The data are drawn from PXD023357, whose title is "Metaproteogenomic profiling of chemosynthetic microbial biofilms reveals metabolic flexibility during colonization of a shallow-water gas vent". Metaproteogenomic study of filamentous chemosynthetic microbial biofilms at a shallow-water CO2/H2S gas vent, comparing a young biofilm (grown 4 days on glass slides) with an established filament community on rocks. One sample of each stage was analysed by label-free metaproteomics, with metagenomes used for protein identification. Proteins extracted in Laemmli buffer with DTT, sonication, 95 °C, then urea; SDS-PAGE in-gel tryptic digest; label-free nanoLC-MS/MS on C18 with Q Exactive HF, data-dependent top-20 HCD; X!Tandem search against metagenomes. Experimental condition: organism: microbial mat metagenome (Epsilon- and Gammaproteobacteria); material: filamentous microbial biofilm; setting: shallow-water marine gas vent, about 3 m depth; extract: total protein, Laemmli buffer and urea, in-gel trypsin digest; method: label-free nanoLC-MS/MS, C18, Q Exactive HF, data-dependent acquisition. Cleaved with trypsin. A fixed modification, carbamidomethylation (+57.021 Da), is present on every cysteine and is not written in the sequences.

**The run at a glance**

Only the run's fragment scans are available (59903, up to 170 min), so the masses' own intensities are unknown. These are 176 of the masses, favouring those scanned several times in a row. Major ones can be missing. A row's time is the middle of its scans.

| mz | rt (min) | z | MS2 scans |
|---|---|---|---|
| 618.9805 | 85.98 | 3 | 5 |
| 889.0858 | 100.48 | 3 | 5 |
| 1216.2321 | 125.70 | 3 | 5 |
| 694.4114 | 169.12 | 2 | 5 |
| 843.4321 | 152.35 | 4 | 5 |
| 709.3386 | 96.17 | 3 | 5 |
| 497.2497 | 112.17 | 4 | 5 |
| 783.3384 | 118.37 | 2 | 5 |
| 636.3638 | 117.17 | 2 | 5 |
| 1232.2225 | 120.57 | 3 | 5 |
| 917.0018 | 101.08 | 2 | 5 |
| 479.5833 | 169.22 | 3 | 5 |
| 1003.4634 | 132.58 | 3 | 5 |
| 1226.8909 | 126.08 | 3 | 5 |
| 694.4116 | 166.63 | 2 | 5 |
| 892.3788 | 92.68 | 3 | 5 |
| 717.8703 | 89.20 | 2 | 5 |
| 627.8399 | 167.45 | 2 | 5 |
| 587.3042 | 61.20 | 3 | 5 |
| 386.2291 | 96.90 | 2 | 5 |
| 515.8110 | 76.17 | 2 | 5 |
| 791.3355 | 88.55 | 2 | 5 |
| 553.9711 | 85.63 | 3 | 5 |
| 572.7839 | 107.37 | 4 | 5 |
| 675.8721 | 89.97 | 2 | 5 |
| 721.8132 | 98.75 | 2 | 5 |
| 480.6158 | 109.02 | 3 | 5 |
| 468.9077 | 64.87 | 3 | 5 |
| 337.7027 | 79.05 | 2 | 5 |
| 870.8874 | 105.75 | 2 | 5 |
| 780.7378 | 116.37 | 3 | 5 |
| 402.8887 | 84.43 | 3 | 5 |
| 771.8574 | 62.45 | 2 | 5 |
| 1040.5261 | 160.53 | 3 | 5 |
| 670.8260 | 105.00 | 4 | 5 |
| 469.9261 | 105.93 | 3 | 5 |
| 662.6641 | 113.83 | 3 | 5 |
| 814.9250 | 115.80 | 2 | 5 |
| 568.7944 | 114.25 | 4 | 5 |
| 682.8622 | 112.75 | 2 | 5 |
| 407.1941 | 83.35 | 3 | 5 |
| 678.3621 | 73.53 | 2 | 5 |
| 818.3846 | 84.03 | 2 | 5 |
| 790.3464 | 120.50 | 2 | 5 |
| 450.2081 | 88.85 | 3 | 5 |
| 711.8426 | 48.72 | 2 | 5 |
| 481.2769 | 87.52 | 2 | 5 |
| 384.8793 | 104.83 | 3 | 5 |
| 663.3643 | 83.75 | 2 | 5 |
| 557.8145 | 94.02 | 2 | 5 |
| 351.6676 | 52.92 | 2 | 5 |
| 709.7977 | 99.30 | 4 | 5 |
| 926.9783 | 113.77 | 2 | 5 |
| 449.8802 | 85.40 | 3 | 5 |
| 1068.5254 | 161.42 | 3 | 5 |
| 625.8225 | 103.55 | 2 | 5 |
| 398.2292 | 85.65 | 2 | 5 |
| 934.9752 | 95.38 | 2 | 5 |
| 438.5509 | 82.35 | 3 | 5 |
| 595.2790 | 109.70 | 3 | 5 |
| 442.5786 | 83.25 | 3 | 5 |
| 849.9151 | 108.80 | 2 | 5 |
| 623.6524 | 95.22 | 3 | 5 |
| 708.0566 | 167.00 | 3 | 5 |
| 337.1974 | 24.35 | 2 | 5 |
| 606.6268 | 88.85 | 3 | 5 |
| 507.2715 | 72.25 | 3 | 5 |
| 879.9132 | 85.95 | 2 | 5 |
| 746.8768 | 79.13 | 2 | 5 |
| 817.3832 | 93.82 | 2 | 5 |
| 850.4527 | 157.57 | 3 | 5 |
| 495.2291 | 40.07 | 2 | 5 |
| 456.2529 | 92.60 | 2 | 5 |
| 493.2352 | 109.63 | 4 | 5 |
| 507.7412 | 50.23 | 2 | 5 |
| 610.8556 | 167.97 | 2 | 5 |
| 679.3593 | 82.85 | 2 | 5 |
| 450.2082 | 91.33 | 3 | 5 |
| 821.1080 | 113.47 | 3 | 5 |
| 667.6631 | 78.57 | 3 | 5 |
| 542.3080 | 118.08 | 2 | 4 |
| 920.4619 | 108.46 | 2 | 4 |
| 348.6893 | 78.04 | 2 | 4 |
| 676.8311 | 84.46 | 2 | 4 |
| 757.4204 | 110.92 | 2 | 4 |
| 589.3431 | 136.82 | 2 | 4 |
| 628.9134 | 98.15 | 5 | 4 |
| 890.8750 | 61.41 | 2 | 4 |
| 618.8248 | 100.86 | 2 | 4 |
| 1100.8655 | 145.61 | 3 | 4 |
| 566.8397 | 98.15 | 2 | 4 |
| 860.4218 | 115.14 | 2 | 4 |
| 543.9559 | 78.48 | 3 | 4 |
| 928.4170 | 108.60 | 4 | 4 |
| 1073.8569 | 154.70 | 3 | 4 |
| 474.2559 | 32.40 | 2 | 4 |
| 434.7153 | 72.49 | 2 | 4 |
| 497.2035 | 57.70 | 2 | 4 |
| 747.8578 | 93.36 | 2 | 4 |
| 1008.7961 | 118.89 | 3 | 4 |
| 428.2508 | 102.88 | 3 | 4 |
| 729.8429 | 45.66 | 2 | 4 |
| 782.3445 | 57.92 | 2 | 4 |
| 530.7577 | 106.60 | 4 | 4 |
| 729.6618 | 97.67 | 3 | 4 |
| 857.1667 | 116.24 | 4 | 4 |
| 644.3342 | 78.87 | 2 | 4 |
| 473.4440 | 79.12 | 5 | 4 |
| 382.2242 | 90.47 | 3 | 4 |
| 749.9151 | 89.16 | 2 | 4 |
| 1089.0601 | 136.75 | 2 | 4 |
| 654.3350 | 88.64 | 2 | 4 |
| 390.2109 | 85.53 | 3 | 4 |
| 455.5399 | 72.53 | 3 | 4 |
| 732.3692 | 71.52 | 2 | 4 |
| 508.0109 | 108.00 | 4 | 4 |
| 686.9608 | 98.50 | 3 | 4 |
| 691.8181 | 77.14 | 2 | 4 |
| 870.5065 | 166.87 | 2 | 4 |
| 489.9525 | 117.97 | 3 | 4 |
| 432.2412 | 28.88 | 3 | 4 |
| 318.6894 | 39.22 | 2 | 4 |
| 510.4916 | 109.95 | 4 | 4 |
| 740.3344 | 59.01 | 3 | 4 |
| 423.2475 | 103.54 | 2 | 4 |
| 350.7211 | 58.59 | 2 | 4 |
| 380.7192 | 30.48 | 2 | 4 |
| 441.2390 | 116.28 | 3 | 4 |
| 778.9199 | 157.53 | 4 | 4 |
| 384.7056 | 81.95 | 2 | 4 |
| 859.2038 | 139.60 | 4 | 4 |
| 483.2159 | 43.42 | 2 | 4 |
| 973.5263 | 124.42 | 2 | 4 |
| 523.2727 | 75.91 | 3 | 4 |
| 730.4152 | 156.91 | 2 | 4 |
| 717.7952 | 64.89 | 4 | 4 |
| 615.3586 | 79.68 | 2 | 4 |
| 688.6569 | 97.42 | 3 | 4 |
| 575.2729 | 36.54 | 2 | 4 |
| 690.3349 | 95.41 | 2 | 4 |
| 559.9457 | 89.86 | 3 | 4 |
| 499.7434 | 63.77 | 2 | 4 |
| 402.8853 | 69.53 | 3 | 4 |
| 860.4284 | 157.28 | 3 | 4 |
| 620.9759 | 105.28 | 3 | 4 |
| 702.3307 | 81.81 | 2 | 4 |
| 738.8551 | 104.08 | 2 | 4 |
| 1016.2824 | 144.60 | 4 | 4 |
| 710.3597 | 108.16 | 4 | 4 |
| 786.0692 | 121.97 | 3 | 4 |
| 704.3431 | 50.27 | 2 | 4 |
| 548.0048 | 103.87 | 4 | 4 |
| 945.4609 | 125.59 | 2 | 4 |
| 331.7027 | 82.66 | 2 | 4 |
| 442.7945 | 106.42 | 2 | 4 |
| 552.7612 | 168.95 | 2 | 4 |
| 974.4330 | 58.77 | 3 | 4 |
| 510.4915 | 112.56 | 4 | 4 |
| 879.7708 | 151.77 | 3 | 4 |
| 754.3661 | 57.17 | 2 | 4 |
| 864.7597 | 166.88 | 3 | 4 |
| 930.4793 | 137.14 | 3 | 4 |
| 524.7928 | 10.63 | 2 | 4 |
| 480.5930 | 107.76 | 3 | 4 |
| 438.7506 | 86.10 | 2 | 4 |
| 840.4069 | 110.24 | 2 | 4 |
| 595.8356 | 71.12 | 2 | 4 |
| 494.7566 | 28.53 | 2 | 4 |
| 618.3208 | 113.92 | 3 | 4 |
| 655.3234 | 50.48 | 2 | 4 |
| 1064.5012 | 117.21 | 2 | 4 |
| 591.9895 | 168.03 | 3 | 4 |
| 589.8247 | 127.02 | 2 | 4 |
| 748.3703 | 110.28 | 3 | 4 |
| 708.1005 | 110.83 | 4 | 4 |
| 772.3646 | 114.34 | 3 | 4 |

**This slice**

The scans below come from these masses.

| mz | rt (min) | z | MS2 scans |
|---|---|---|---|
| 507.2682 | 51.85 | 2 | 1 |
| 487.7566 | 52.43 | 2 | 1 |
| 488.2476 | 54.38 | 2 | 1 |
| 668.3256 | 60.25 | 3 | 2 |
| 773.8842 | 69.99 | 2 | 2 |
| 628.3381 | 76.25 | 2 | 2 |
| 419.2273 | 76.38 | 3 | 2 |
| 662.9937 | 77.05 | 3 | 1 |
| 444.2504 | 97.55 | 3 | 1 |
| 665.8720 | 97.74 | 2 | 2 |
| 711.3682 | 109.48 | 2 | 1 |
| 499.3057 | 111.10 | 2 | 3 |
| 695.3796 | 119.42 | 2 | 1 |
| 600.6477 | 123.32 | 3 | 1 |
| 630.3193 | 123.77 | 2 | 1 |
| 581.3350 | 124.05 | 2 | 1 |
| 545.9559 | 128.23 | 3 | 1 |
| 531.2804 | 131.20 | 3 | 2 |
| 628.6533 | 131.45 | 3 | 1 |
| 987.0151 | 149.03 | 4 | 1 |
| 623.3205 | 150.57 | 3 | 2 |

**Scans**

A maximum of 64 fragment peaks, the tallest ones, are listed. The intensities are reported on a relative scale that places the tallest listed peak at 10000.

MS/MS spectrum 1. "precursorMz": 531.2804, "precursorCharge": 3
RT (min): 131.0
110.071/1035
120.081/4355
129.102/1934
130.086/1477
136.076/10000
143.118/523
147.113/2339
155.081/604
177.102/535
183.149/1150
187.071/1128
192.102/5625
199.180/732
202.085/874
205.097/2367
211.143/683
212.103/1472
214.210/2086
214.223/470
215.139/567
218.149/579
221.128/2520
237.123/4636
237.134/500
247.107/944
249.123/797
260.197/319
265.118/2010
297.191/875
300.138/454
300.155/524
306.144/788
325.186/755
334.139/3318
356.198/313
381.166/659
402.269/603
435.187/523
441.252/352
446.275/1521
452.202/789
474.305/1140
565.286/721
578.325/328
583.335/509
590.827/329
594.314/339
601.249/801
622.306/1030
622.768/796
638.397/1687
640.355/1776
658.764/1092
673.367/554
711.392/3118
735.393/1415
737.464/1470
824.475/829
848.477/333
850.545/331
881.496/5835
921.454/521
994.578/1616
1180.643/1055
Suggested sequence: YTFGEIGLAGHWIK - high
Fragment annotation: 147.113 [y(1)], 260.197 [y(2)], 446.275 [y(3)], 583.335 [y(4)], 640.355 [y(5)], 711.392 [y(6)], 356.198 [y(6)²⁺], 824.475 [y(7)], 881.496 [y(8)], 441.252 [y(8)²⁺], 994.578 [y(9)], 1180.643 [y(11)], 590.827 [y(11)²⁺], 265.118 [b(2)], 129.102 [y(1)-H2O], 130.086 [y(1)-NH3], 247.107 [b(2)-H2O], 237.123 [a(2)], 177.102 [internal-FG-CO], 187.071 [internal-GE], 205.097 [internal-FG], 221.128 [internal-TF-CO], 249.123 [internal-TF], 300.155 [internal-GEI], 306.144 [internal-TFG], 334.139 [internal-FGE], 381.166 [internal-GHW], 435.187 [internal-TFGE], 452.202 [internal-AGHW], 110.071 [Imm-H], 120.081 [Imm-F], 136.076 [Imm-Y]

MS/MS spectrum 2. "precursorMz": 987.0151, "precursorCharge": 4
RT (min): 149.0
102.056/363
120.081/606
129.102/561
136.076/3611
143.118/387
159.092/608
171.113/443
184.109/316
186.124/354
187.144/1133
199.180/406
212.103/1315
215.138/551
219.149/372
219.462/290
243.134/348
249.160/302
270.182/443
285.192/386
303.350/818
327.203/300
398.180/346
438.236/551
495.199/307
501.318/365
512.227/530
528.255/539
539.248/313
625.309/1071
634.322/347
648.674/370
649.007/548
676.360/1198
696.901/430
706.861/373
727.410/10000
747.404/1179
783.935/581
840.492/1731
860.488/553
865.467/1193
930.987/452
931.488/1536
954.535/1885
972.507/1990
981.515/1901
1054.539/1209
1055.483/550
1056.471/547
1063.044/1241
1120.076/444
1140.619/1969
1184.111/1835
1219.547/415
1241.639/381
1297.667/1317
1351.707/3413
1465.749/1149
Suggested sequence: AVVGKPERPTPIFSSYMTYLELNPNWNIPENLVR - low; else AVVGKPERPTPLFSSYMTYIELNPNWNIPENLVR - low
Mass alone cannot separate the I and L versions.
Fragment annotation (first sequence): 501.318 [y(4)], 727.410 [y(6)], 840.492 [y(7)], 954.535 [y(8)], 1140.619 [y(9)], 1351.707 [y(11)], 676.360 [y(11)²⁺], 1465.749 [y(12)], 171.113 [b(2)], 270.182 [b(3)], 327.203 [b(4)], 696.901 [b(13)²⁺], 783.935 [b(15)²⁺], 865.467 [b(16)²⁺], 930.987 [b(17)²⁺], 981.515 [b(18)²⁺], 1063.044 [b(19)²⁺], 1184.111 [b(21)²⁺], 1297.667 [b(23)²⁺], 219.149 [b(5)-H2O²⁺], 972.507 [b(18)-H2O²⁺], 1054.539 [b(19)-NH3²⁺], 143.118 [a(2)], 184.109 [internal-NP-CO], 186.124 [internal-GK], 212.103 [internal-NP], 215.138 [internal-LE-CO], 243.134 [internal-LE], 285.192 [internal-VGK], 398.180 [internal-PNW], 512.227 [internal-NPNW], 528.255 [internal-NWNI], 625.309 [internal-PNWNI], 102.056 [Imm-E], 120.081 [Imm-F], 136.076 [Imm-Y], 159.092 [Imm-W]

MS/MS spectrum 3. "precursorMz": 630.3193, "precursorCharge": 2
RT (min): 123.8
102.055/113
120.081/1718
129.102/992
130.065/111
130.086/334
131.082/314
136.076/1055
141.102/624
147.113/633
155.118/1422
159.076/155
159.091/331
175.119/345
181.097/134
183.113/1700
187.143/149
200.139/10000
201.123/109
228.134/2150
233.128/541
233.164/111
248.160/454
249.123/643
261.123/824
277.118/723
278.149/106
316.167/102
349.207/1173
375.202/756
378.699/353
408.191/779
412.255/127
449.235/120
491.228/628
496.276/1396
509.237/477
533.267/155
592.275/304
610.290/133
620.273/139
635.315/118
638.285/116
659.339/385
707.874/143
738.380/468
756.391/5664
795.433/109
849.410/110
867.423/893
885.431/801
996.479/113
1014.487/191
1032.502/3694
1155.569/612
Suggested sequence: NIFEPYFTTK - high
Fragment annotation: 147.113 [y(1)], 248.160 [y(2)], 349.207 [y(3)], 496.276 [y(4)], 659.339 [y(5)], 756.391 [y(6)], 378.699 [y(6)²⁺], 885.431 [y(7)], 1032.502 [y(8)], 228.134 [b(2)], 375.202 [b(3)], 129.102 [y(1)-H2O], 130.086 [y(1)-NH3], 738.380 [y(6)-H2O], 867.423 [y(7)-H2O], 1014.487 [y(8)-H2O], 200.139 [a(2)], 233.128 [internal-PY-CO], 249.123 [internal-FT], 261.123 [internal-PY], 277.118 [internal-FE], 408.191 [internal-PYF], 509.237 [internal-PYFT], 610.290 [internal-PYFTT], 102.055 [Imm-E], 120.081 [Imm-F], 136.076 [Imm-Y]

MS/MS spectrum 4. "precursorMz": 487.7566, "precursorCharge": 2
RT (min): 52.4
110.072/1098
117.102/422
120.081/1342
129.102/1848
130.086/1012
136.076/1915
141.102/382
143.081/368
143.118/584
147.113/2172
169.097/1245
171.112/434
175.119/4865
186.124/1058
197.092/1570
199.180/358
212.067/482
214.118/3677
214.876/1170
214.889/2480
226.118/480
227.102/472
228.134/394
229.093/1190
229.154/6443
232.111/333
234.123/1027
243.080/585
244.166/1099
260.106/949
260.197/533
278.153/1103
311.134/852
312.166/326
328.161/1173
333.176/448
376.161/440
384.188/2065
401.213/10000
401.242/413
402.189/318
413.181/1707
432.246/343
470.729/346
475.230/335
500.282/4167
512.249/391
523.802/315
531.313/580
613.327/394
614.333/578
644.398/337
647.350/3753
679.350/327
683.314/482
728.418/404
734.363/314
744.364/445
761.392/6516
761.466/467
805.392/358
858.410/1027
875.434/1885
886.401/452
Suggested sequence: VNNFVPER - high
Fragment annotation: 175.119 [y(1)], 401.213 [y(3)], 500.282 [y(4)], 647.350 [y(5)], 761.392 [y(6)], 875.434 [y(7)], 214.118 [b(2)], 328.161 [b(3)], 475.230 [b(4)], 384.188 [y(3)-NH3], 744.364 [y(6)-NH3], 858.410 [y(7)-NH3], 197.092 [b(2)-NH3], 311.134 [b(3)-NH3], 186.124 [a(2)], 227.102 [internal-PE], 229.093 [internal-NN], 376.161 [internal-NNF], 120.081 [Imm-F]

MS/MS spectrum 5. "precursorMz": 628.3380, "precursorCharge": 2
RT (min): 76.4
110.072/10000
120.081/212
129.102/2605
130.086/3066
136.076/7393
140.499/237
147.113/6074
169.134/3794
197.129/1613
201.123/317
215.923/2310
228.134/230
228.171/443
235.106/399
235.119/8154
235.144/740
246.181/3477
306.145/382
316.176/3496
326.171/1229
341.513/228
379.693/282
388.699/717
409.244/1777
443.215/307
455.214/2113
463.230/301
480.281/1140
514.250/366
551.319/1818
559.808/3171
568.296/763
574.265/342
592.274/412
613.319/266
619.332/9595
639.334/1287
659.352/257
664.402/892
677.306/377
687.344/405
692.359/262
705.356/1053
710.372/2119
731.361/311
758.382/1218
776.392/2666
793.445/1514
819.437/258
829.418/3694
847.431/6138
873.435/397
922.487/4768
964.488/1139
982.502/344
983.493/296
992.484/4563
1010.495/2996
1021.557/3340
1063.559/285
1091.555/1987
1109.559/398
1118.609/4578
Suggested sequence: HPVEEIAAYVK - high
Fragment annotation: 147.113 [y(1)], 246.181 [y(2)], 409.244 [y(3)], 480.281 [y(4)], 551.319 [y(5)], 664.402 [y(6)], 793.445 [y(7)], 922.487 [y(8)], 1021.557 [y(9)], 1118.609 [y(10)], 559.808 [y(10)²⁺], 235.119 [b(2)], 463.230 [b(4)], 592.274 [b(5)], 705.356 [b(6)], 776.392 [b(7)], 388.699 [b(7)²⁺], 847.431 [b(8)], 1010.495 [b(9)], 1109.559 [b(10)], 129.102 [y(1)-H2O], 130.086 [y(1)-NH3], 228.171 [y(2)-H2O], 316.176 [b(3)-H2O], 574.265 [b(5)-H2O], 687.344 [b(6)-H2O], 758.382 [b(7)-H2O], 379.693 [b(7)-H2O²⁺], 829.418 [b(8)-H2O], 992.484 [b(9)-H2O], 1091.555 [b(10)-H2O], 819.437 [a(8)], 982.502 [a(9)], 619.332 [parent-H2O²⁺], 169.134 [internal-PV-CO], 197.129 [internal-PV], 235.106 [internal-AY], 306.145 [internal-AAY], 326.171 [internal-PVE], 443.215 [internal-EEIA], 455.214 [internal-PVEE], 568.296 [internal-PVEEI], 639.334 [internal-PVEEIA], 110.072 [Imm-H], 136.076 [Imm-Y]

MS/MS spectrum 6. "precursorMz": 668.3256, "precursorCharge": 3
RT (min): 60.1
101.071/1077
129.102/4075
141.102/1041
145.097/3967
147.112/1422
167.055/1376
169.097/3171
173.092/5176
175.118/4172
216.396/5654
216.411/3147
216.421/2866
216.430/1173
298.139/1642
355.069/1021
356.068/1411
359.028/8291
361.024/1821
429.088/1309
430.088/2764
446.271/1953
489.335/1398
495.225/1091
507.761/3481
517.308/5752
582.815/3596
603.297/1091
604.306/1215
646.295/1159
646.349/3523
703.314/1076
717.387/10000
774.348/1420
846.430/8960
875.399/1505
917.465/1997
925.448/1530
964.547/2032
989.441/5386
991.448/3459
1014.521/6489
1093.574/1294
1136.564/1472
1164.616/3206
Suggested sequence: NRDLM[Oxidation]GATNPAEAEAGTIR - high
Fragment annotation: 175.118 [y(1)], 446.271 [y(4)], 517.308 [y(5)], 646.349 [y(6)], 717.387 [y(7)], 846.430 [y(8)], 917.465 [y(9)], 1014.521 [y(10)], 507.761 [y(10)²⁺], 646.295 [b(5)], 703.314 [b(6)], 774.348 [b(7)], 875.399 [b(8)], 989.441 [b(9)], 495.225 [b(9)²⁺], 925.448 [b(9)-CH4SO], 141.102 [internal-PA-CO], 145.097 [internal-AT-CO], 169.097 [internal-PA], 173.092 [internal-AT], 298.139 [internal-PAE]

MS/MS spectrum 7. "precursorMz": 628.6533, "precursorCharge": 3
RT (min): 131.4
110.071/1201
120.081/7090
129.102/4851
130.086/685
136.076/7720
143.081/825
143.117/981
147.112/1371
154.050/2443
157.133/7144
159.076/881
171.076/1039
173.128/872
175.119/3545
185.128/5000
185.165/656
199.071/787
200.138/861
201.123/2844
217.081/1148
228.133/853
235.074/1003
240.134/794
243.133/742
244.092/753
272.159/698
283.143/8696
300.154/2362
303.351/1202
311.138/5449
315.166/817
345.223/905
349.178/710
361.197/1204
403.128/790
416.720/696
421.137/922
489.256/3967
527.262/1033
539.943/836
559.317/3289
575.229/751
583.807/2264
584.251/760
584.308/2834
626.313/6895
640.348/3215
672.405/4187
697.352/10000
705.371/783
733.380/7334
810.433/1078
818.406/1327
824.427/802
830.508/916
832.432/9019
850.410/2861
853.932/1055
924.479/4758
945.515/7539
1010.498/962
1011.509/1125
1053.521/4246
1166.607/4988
Suggested sequence: LASM[Oxidation]GEILENIAHQWR - high
Fragment annotation: 175.119 [y(1)], 361.197 [y(2)], 489.256 [y(3)], 626.313 [y(4)], 697.352 [y(5)], 349.178 [y(5)²⁺], 810.433 [y(6)], 924.479 [y(7)], 1053.521 [y(8)], 527.262 [y(8)²⁺], 1166.607 [y(9)], 583.807 [y(9)²⁺], 640.348 [y(10)²⁺], 733.380 [y(12)²⁺], 850.410 [y(14)²⁺], 185.128 [b(2)], 272.159 [b(3)], 157.133 [a(2)], 159.076 [internal-AS], 200.138 [internal-NI-CO], 228.133 [internal-NI], 235.074 [internal-SM[Oxidation]], 243.133 [internal-EI], 244.092 [internal-EN], 300.154 [internal-GEI], 421.137 [internal-SM[Oxidation]GE], 110.071 [Imm-H], 584.308 [y(9)²⁺ isotope]

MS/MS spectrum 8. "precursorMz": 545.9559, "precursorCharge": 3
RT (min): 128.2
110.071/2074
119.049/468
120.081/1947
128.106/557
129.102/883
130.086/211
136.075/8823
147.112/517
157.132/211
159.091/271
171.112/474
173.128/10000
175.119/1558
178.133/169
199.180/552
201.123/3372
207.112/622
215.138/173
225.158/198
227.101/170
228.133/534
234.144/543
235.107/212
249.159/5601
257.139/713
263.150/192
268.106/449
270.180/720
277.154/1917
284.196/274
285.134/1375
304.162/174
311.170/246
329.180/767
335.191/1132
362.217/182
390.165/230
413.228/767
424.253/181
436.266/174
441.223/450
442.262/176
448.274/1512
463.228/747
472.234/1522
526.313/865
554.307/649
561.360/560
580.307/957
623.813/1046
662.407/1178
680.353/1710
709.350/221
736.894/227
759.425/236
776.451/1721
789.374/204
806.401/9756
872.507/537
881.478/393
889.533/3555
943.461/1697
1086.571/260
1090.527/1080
Suggested sequence: YLLGVFHPEYIER - high
Fragment annotation: 175.119 [y(1)], 304.162 [y(2)], 580.307 [y(4)], 709.350 [y(5)], 806.401 [y(6)], 943.461 [y(7)], 472.234 [y(7)²⁺], 1090.527 [y(8)], 623.813 [y(10)²⁺], 680.353 [y(11)²⁺], 736.894 [y(12)²⁺], 277.154 [b(2)], 789.374 [y(6)-NH3], 463.228 [y(7)-H2O²⁺], 249.159 [a(2)], 171.112 [internal-LG], 227.101 [internal-PE], 257.139 [internal-FH-CO], 270.180 [internal-LGV], 284.196 [internal-LLG], 285.134 [internal-FH], 390.165 [internal-PEY], 441.223 [internal-GVFH], 110.071 [Imm-H], 120.081 [Imm-F], 136.075 [Imm-Y]

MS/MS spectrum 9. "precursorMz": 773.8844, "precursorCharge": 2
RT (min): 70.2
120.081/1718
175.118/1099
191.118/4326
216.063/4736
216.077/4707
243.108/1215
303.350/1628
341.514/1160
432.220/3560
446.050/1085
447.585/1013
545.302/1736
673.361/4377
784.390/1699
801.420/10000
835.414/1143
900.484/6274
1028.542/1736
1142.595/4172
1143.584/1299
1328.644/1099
Suggested sequence: AFGENQVQQLQT[Formyl]R - fairly high
Fragment annotation: 175.118 [y(1)], 432.220 [y(3)], 545.302 [y(4)], 673.361 [y(5)], 801.420 [y(6)], 900.484 [y(7)], 1028.542 [y(8)], 1142.595 [y(9)], 1328.644 [y(11)], 784.390 [y(6)-NH3], 191.118 [a(2)], 243.108 [internal-NQ], 120.081 [Imm-F]

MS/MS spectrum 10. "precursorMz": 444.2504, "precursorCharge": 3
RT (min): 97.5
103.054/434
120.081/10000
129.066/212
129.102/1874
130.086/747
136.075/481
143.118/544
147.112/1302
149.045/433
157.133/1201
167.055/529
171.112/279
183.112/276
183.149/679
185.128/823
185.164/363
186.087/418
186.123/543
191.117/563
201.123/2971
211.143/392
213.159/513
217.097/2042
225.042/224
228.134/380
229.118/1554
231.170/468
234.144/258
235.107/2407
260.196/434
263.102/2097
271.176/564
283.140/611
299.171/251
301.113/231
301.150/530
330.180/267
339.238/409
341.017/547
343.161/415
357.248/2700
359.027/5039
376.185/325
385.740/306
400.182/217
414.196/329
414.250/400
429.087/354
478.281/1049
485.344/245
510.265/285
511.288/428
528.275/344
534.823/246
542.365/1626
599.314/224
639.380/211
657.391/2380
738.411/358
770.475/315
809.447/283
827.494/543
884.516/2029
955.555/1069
Suggested sequence: FDLAGGIDGKPIK - low; else FDLAGGLDGKPIK - low
Mass alone cannot separate the I and L versions.
Fragment annotation (first sequence): 147.112 [y(1)], 260.196 [y(2)], 357.248 [y(3)], 485.344 [y(4)], 542.365 [y(5)], 657.391 [y(6)], 770.475 [y(7)], 385.740 [y(7)²⁺], 827.494 [y(8)], 414.250 [y(8)²⁺], 884.516 [y(9)], 955.555 [y(10)], 478.281 [y(10)²⁺], 534.823 [y(11)²⁺], 263.102 [b(2)], 376.185 [b(3)], 129.102 [y(1)-H2O], 130.086 [y(1)-NH3], 339.238 [y(3)-H2O], 639.380 [y(6)-H2O], 235.107 [a(2)], 129.066 [internal-AG], 143.118 [internal-GI-CO], 157.133 [internal-LA-CO], 171.112 [internal-GI], 183.149 [internal-PI-CO], 185.128 [internal-LA], 186.087 [internal-AGG], 186.123 [internal-GK], 201.123 [internal-DL-CO], 211.143 [internal-PI], 228.134 [internal-GGI], 229.118 [internal-DL], 299.171 [internal-LAGG], 301.150 [internal-DGK], 343.161 [internal-GGID], 120.081 [Imm-F]

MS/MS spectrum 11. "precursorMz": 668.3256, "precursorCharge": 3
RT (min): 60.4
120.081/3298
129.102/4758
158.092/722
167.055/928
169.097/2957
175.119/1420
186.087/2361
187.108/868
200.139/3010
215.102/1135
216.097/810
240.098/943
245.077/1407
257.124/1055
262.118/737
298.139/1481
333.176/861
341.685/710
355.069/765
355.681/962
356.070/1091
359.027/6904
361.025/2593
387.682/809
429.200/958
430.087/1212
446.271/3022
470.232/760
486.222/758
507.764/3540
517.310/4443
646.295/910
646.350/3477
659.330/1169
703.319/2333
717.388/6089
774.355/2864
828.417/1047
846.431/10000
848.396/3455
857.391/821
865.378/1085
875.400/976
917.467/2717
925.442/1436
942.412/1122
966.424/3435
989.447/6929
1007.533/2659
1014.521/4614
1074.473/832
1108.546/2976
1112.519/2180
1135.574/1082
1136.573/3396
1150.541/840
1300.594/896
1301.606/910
Same precursor as scan 6 and at about the same time. Recurring here: that scan's y(4), y(5), y(6), y(7), y(8), y(9), y(10) and y(10)²⁺.
Suggested sequence: NRDLM[Oxidation]GATNPAEAEAGTIR - high
Fragment annotation: 175.119 [y(1)], 446.271 [y(4)], 517.310 [y(5)], 646.350 [y(6)], 717.388 [y(7)], 846.431 [y(8)], 917.467 [y(9)], 1014.521 [y(10)], 507.764 [y(10)²⁺], 646.295 [b(5)], 703.319 [b(6)], 774.355 [b(7)], 387.682 [b(7)²⁺], 875.400 [b(8)], 989.447 [b(9)], 158.092 [y(1)-NH3], 828.417 [y(8)-H2O], 857.391 [b(8)-H2O], 429.200 [b(8)-H2O²⁺], 925.442 [b(9)-CH4SO], 486.222 [b(9)-H2O²⁺], 169.097 [internal-PA], 216.097 [internal-TN], 298.139 [internal-PAE]

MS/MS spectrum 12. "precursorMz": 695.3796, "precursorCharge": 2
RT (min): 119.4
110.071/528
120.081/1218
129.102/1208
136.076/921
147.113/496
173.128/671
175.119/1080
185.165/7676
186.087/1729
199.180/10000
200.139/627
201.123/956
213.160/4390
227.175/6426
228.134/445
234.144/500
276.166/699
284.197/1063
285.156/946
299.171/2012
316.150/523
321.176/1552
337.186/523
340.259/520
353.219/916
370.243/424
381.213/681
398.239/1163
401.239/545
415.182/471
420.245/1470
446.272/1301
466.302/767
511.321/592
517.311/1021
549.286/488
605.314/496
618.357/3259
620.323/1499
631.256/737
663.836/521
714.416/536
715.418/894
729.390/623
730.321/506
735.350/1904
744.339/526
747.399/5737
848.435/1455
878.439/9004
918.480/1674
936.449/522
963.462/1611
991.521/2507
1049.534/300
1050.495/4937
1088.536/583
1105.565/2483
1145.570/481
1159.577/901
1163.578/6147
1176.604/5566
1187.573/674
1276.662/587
Suggested sequence: LVANLMETAGITR via the M+1 peak - fairly high
Fragment annotation: 175.119 [y(1)], 276.166 [y(2)], 446.272 [y(4)], 517.311 [y(5)], 618.357 [y(6)], 747.399 [y(7)], 878.439 [y(8)], 991.521 [y(9)], 1105.565 [y(10)], 1176.604 [y(11)], 213.160 [b(2)], 284.197 [b(3)], 398.239 [b(4)], 511.321 [b(5)], 729.390 [y(7)-H2O], 1088.536 [y(10)-NH3], 1159.577 [y(11)-NH3], 381.213 [b(4)-NH3], 185.165 [a(2)], 370.243 [a(4)], 186.087 [internal-AN], 200.139 [internal-NL-CO], 228.134 [internal-NL], 285.156 [internal-VAN], 299.171 [internal-ANL]

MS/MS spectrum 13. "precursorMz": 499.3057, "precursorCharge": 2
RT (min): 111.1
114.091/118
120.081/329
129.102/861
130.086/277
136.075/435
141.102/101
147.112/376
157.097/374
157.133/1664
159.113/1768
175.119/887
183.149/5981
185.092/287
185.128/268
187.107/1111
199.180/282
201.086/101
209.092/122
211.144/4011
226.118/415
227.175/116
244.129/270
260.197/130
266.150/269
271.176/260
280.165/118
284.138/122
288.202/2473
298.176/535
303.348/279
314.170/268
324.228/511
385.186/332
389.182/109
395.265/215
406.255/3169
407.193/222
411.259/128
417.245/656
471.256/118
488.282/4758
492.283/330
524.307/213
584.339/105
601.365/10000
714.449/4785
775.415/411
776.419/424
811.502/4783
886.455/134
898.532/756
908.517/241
Suggested sequence: VSPLIAELR - high
Fragment annotation: 175.119 [y(1)], 288.202 [y(2)], 417.245 [y(3)], 488.282 [y(4)], 601.365 [y(5)], 714.449 [y(6)], 811.502 [y(7)], 406.255 [y(7)²⁺], 898.532 [y(8)], 187.107 [b(2)], 271.176 [y(2)-NH3], 471.256 [y(4)-NH3], 584.339 [y(5)-NH3], 266.150 [b(3)-H2O], 159.113 [a(2)], 157.097 [internal-SP-CO], 157.133 [internal-IA-CO], 183.149 [internal-PL-CO], 185.092 [internal-SP], 185.128 [internal-IA], 199.180 [internal-LI-CO], 201.086 [internal-AE], 211.144 [internal-PL], 227.175 [internal-LI], 280.165 [internal-SPL-H2O], 298.176 [internal-SPL], 314.170 [internal-IAE], 324.228 [internal-PLI], 395.265 [internal-PLIA], 411.259 [internal-SPLI], 524.307 [internal-PLIAE]

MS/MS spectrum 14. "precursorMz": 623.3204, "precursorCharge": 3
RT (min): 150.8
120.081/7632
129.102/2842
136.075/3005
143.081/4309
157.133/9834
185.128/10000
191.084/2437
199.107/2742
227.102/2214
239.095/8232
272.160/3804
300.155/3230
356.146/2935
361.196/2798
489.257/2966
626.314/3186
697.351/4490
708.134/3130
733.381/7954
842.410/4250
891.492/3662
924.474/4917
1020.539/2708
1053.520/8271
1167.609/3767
Against scan 7, this peptide measures about 16.00 Da lighter. Shared peaks include that scan's b(3), y(2), y(3), y(4), y(5), y(7), y(8) and y(12)²⁺. Moved by the same mass, divided by the ion's charge: that scan's y(14)²⁺ to 842.410.
Suggested sequence: LASMGEILENIAHQWR - high
Fragment annotation: 361.196 [y(2)], 489.257 [y(3)], 626.314 [y(4)], 697.351 [y(5)], 924.474 [y(7)], 1053.520 [y(8)], 733.381 [y(12)²⁺], 842.410 [y(14)²⁺], 185.128 [b(2)], 272.160 [b(3)], 157.133 [a(2)], 300.155 [internal-GEI]

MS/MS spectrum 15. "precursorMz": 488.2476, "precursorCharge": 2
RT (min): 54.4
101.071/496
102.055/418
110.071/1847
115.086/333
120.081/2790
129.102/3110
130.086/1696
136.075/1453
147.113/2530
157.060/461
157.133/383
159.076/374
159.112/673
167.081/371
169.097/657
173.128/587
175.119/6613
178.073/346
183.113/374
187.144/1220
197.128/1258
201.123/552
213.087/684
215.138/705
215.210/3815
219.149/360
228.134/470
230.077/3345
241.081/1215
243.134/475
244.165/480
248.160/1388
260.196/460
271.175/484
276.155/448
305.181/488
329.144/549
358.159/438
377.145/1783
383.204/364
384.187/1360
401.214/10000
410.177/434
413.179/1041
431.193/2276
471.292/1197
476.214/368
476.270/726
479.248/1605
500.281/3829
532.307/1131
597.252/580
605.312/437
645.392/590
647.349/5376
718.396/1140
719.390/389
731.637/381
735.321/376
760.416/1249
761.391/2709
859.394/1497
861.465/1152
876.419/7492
Compared with scan 4, this peptide measures about 0.98 Da heavier. Recurring here: scan 4's y(1), y(3), y(4), y(5) and y(6). Shifted by that mass: scan 4's b(3) to 329.144, b(4) to 476.214, y(7) to 876.419.
Suggested sequence: VN[Deamidated]NFVPER - high
Fragment annotation: 175.119 [y(1)], 401.214 [y(3)], 500.281 [y(4)], 647.349 [y(5)], 761.391 [y(6)], 876.419 [y(7)], 329.144 [b(3)], 476.214 [b(4)], 383.204 [y(3)-H2O], 384.187 [y(3)-NH3], 859.394 [y(7)-NH3], 197.128 [internal-VP], 230.077 [internal-N[Deamidated]N], 377.145 [internal-N[Deamidated]NF], 102.055 [Imm-E], 120.081 [Imm-F]

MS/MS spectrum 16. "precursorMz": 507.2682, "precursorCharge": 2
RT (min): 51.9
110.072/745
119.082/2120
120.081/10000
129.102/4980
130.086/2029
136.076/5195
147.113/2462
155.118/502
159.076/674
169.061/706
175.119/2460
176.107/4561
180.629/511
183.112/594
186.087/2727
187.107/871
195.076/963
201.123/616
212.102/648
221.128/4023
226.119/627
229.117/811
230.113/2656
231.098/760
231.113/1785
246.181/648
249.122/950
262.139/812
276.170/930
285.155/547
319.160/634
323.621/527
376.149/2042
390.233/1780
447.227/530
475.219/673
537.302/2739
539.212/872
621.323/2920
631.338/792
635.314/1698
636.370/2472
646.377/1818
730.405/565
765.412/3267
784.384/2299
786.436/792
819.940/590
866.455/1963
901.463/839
Suggested sequence: FTEVFKDK - high
Fragment annotation: 147.113 [y(1)], 262.139 [y(2)], 390.233 [y(3)], 537.302 [y(4)], 636.370 [y(5)], 765.412 [y(6)], 866.455 [y(7)], 249.122 [b(2)], 129.102 [y(1)-H2O], 130.086 [y(1)-NH3], 231.113 [b(2)-H2O], 221.128 [a(2)], 120.081 [Imm-F]

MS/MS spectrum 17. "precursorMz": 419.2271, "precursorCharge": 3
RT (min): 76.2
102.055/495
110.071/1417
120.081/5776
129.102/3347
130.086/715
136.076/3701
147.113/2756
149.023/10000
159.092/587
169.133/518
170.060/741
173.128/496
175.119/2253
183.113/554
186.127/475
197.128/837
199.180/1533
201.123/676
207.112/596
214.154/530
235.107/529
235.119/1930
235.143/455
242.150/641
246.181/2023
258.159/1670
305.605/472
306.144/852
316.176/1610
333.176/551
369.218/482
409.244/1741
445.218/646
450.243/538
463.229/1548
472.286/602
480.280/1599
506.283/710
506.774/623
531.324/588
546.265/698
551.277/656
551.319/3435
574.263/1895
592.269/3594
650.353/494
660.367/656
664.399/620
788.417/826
Same neutral mass as scan 5, in a different charge state and at about the same time. Recurring here: scan 5's b(4), b(5), y(1), y(2), y(3), y(4), y(5) and y(6).
Suggested sequence: HPVEEIAAYVK - high
Fragment annotation: 147.113 [y(1)], 246.181 [y(2)], 409.244 [y(3)], 480.280 [y(4)], 551.319 [y(5)], 664.399 [y(6)], 235.119 [b(2)], 463.229 [b(4)], 592.269 [b(5)], 129.102 [y(1)-H2O], 130.086 [y(1)-NH3], 316.176 [b(3)-H2O], 445.218 [b(4)-H2O], 574.263 [b(5)-H2O], 169.133 [internal-PV-CO], 197.128 [internal-PV], 207.112 [internal-AY-CO], 235.107 [internal-AY], 306.144 [internal-AAY], 102.055 [Imm-E], 110.071 [Imm-H], 136.076 [Imm-Y]

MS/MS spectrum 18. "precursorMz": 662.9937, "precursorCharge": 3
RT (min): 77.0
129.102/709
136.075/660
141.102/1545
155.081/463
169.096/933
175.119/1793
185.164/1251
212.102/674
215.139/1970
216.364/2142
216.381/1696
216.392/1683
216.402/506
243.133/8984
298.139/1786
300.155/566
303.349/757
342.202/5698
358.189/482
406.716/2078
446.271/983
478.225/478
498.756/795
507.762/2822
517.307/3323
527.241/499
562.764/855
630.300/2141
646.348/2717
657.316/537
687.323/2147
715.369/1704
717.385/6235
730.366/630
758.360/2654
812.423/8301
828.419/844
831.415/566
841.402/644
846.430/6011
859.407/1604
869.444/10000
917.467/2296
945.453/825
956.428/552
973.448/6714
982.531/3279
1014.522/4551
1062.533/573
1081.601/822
Relative to scan 6, this peptide measures about 16.00 Da lighter. The peaks in common include scan 6's y(4), y(5), y(6), y(7), y(8), y(9), y(10) and y(10)²⁺. Shifted by that mass: scan 6's b(5) to 630.300, b(6) to 687.323, b(7) to 758.360, b(8) to 859.407, b(9) to 973.448.
Suggested sequence: NRDLMGATNPAEAEAGTIR - high
Fragment annotation: 175.119 [y(1)], 446.271 [y(4)], 517.307 [y(5)], 646.348 [y(6)], 717.385 [y(7)], 846.430 [y(8)], 917.467 [y(9)], 1014.522 [y(10)], 507.762 [y(10)²⁺], 630.300 [b(5)], 687.323 [b(6)], 758.360 [b(7)], 859.407 [b(8)], 973.448 [b(9)], 828.419 [y(8)-H2O], 498.756 [y(10)-H2O²⁺], 841.402 [b(8)-H2O], 956.428 [b(9)-NH3], 478.225 [b(9)-H2O²⁺], 527.241 [b(10)-NH3²⁺], 562.764 [b(11)-NH3²⁺], 730.366 [a(7)], 831.415 [a(8)], 945.453 [a(9)], 657.316 [parent-NH3³⁺], 141.102 [internal-PA-CO], 169.096 [internal-PA], 212.102 [internal-NP], 215.139 [internal-TI], 298.139 [internal-PAE]
Likely co-fragmented peptide: IEVLGPPPTSGTR, 2+, precursor 662.37. Ions: 243.133 [b(2)], 342.202 [b(3)], 715.369 [y(7)], 812.423 [y(8)], 869.444 [y(9)], 982.531 [y(10)], 1081.601 [y(11)]

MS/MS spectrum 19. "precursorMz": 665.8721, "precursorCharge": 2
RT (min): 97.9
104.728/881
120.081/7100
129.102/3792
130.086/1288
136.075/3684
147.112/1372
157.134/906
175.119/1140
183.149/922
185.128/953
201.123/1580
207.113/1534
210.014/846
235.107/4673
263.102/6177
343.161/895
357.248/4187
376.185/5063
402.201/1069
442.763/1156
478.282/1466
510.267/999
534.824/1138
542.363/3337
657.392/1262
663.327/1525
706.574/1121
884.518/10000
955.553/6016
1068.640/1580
Suggested sequence: FDLAGGIDGKPIK - low; else FDLAGGLDGKPIK - low
Mass alone cannot separate the I and L versions.
Fragment annotation (first sequence): 147.112 [y(1)], 357.248 [y(3)], 542.363 [y(5)], 657.392 [y(6)], 884.518 [y(9)], 442.763 [y(9)²⁺], 955.553 [y(10)], 478.282 [y(10)²⁺], 1068.640 [y(11)], 534.824 [y(11)²⁺], 263.102 [b(2)], 376.185 [b(3)], 129.102 [y(1)-H2O], 130.086 [y(1)-NH3], 235.107 [a(2)], 157.134 [internal-LA-CO], 185.128 [internal-LA], 343.161 [internal-GGID], 120.081 [Imm-F]

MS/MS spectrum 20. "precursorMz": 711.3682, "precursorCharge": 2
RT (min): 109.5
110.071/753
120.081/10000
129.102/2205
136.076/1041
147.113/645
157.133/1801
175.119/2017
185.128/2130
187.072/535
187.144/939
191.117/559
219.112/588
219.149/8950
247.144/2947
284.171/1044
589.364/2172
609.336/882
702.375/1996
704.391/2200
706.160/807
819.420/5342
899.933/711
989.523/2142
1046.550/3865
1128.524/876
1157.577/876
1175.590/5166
Suggested sequence: FVEGGLN[Deamidated]DLSITR - high
Fragment annotation: 175.119 [y(1)], 589.364 [y(5)], 704.391 [y(6)], 819.420 [y(7)], 989.523 [y(9)], 1046.550 [y(10)], 1175.590 [y(11)], 247.144 [b(2)], 1157.577 [y(11)-H2O], 219.149 [a(2)], 187.072 [internal-EG], 120.081 [Imm-F]

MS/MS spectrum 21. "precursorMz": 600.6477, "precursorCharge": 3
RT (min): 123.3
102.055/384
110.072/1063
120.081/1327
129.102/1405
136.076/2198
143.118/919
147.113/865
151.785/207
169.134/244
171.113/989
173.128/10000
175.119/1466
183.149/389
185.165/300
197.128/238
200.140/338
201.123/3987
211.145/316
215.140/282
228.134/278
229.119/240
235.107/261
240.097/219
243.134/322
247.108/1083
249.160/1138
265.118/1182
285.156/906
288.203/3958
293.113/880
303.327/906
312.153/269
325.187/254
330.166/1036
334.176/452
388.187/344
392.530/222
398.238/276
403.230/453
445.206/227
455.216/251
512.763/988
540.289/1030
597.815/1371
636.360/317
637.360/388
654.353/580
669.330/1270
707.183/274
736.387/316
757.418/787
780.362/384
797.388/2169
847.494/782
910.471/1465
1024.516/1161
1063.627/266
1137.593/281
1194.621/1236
Suggested sequence: SLEYLGLNLQEHDIR - high
Fragment annotation: 175.119 [y(1)], 288.203 [y(2)], 403.230 [y(3)], 540.289 [y(4)], 669.330 [y(5)], 797.388 [y(6)], 910.471 [y(7)], 1024.516 [y(8)], 512.763 [y(8)²⁺], 1137.593 [y(9)], 1194.621 [y(10)], 597.815 [y(10)²⁺], 654.353 [y(11)²⁺], 201.123 [b(2)], 330.166 [b(3)], 780.362 [y(6)-NH3], 312.153 [b(3)-H2O], 173.128 [a(2)], 143.118 [internal-LG-CO], 171.113 [internal-LG], 200.140 [internal-LN-CO], 215.140 [internal-LE-CO], 228.134 [internal-LN], 229.119 [internal-DI], 243.134 [internal-LE], 265.118 [internal-EY-CO], 285.156 [internal-GLN], 293.113 [internal-EY], 334.176 [internal-YLG], 398.238 [internal-LGLN], 102.055 [Imm-E], 110.072 [Imm-H], 136.076 [Imm-Y]

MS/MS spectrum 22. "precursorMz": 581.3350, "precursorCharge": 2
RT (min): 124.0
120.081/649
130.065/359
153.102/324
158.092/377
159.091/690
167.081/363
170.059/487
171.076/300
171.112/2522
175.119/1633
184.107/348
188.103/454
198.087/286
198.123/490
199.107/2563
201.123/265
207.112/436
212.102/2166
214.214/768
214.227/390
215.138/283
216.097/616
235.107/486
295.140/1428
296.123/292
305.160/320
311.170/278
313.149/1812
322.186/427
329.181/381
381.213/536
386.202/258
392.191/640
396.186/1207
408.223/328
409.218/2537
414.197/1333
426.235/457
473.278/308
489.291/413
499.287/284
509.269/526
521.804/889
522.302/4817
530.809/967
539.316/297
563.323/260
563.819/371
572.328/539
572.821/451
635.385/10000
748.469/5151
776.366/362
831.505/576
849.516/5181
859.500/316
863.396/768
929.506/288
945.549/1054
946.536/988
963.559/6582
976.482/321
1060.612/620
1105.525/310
Suggested sequence: TPNTILISFR - high
Fragment annotation: 175.119 [y(1)], 322.186 [y(2)], 409.218 [y(3)], 522.302 [y(4)], 635.385 [y(5)], 748.469 [y(6)], 849.516 [y(7)], 963.559 [y(8)], 1060.612 [y(9)], 530.809 [y(9)²⁺], 199.107 [b(2)], 313.149 [b(3)], 414.197 [b(4)], 158.092 [y(1)-NH3], 305.160 [y(2)-NH3], 392.191 [y(3)-NH3], 831.505 [y(7)-H2O], 945.549 [y(8)-H2O], 946.536 [y(8)-NH3], 473.278 [y(8)-H2O²⁺], 521.804 [y(9)-H2O²⁺], 295.140 [b(3)-H2O], 296.123 [b(3)-NH3], 396.186 [b(4)-H2O], 509.269 [b(5)-H2O], 171.112 [a(2)], 386.202 [a(4)], 572.328 [parent-H2O²⁺], 572.821 [parent-NH3²⁺], 184.107 [internal-PN-CO], 188.103 [internal-NT-CO], 198.087 [internal-NT-H2O], 201.123 [internal-IS], 207.112 [internal-SF-CO], 212.102 [internal-PN], 215.138 [internal-TI], 216.097 [internal-NT], 235.107 [internal-SF], 311.170 [internal-NTI-H2O], 329.181 [internal-NTI], 426.235 [internal-PNTI], 539.316 [internal-PNTIL], 120.081 [Imm-F]
Likely co-fragmented peptide: WDSFVELSGDDWKR, 3+, precursor 580.61. Ions: 489.291 [y(3)], 776.366 [y(6)], 863.396 [y(7)], 976.482 [y(8)], 1105.525 [y(9)]

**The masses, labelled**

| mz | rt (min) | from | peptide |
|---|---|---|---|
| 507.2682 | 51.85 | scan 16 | FTEVFKDK |
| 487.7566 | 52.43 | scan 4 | VNNFVPER |
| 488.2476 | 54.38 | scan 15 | VN[Deamidated]NFVPER |
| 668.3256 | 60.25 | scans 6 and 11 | NRDLM[Oxidation]GATNPAEAEAGTIR |
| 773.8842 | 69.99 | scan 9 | AFGENQVQQLQT[Formyl]R |
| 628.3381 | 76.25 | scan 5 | HPVEEIAAYVK |
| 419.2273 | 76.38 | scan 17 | HPVEEIAAYVK |
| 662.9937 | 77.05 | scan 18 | NRDLMGATNPAEAEAGTIR |
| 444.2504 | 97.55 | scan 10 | FDLAGGIDGKPIK (I or L uncertain) |
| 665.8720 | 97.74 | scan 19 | FDLAGGIDGKPIK (I or L uncertain) |
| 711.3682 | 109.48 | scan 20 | FVEGGLN[Deamidated]DLSITR |
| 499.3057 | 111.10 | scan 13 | VSPLIAELR |
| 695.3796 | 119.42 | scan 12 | LVANLMETAGITR via the M+1 peak |
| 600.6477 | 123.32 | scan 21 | SLEYLGLNLQEHDIR |
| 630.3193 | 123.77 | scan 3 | NIFEPYFTTK |
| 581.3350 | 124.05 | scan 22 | TPNTILISFR |
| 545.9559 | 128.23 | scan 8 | YLLGVFHPEYIER |
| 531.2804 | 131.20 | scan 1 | YTFGEIGLAGHWIK |
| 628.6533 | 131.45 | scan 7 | LASM[Oxidation]GEILENIAHQWR |
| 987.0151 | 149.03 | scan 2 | AVVGKPERPTPIFSSYMTYLELNPNWNIPENLVR (I or L uncertain) |
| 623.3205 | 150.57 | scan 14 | LASMGEILENIAHQWR |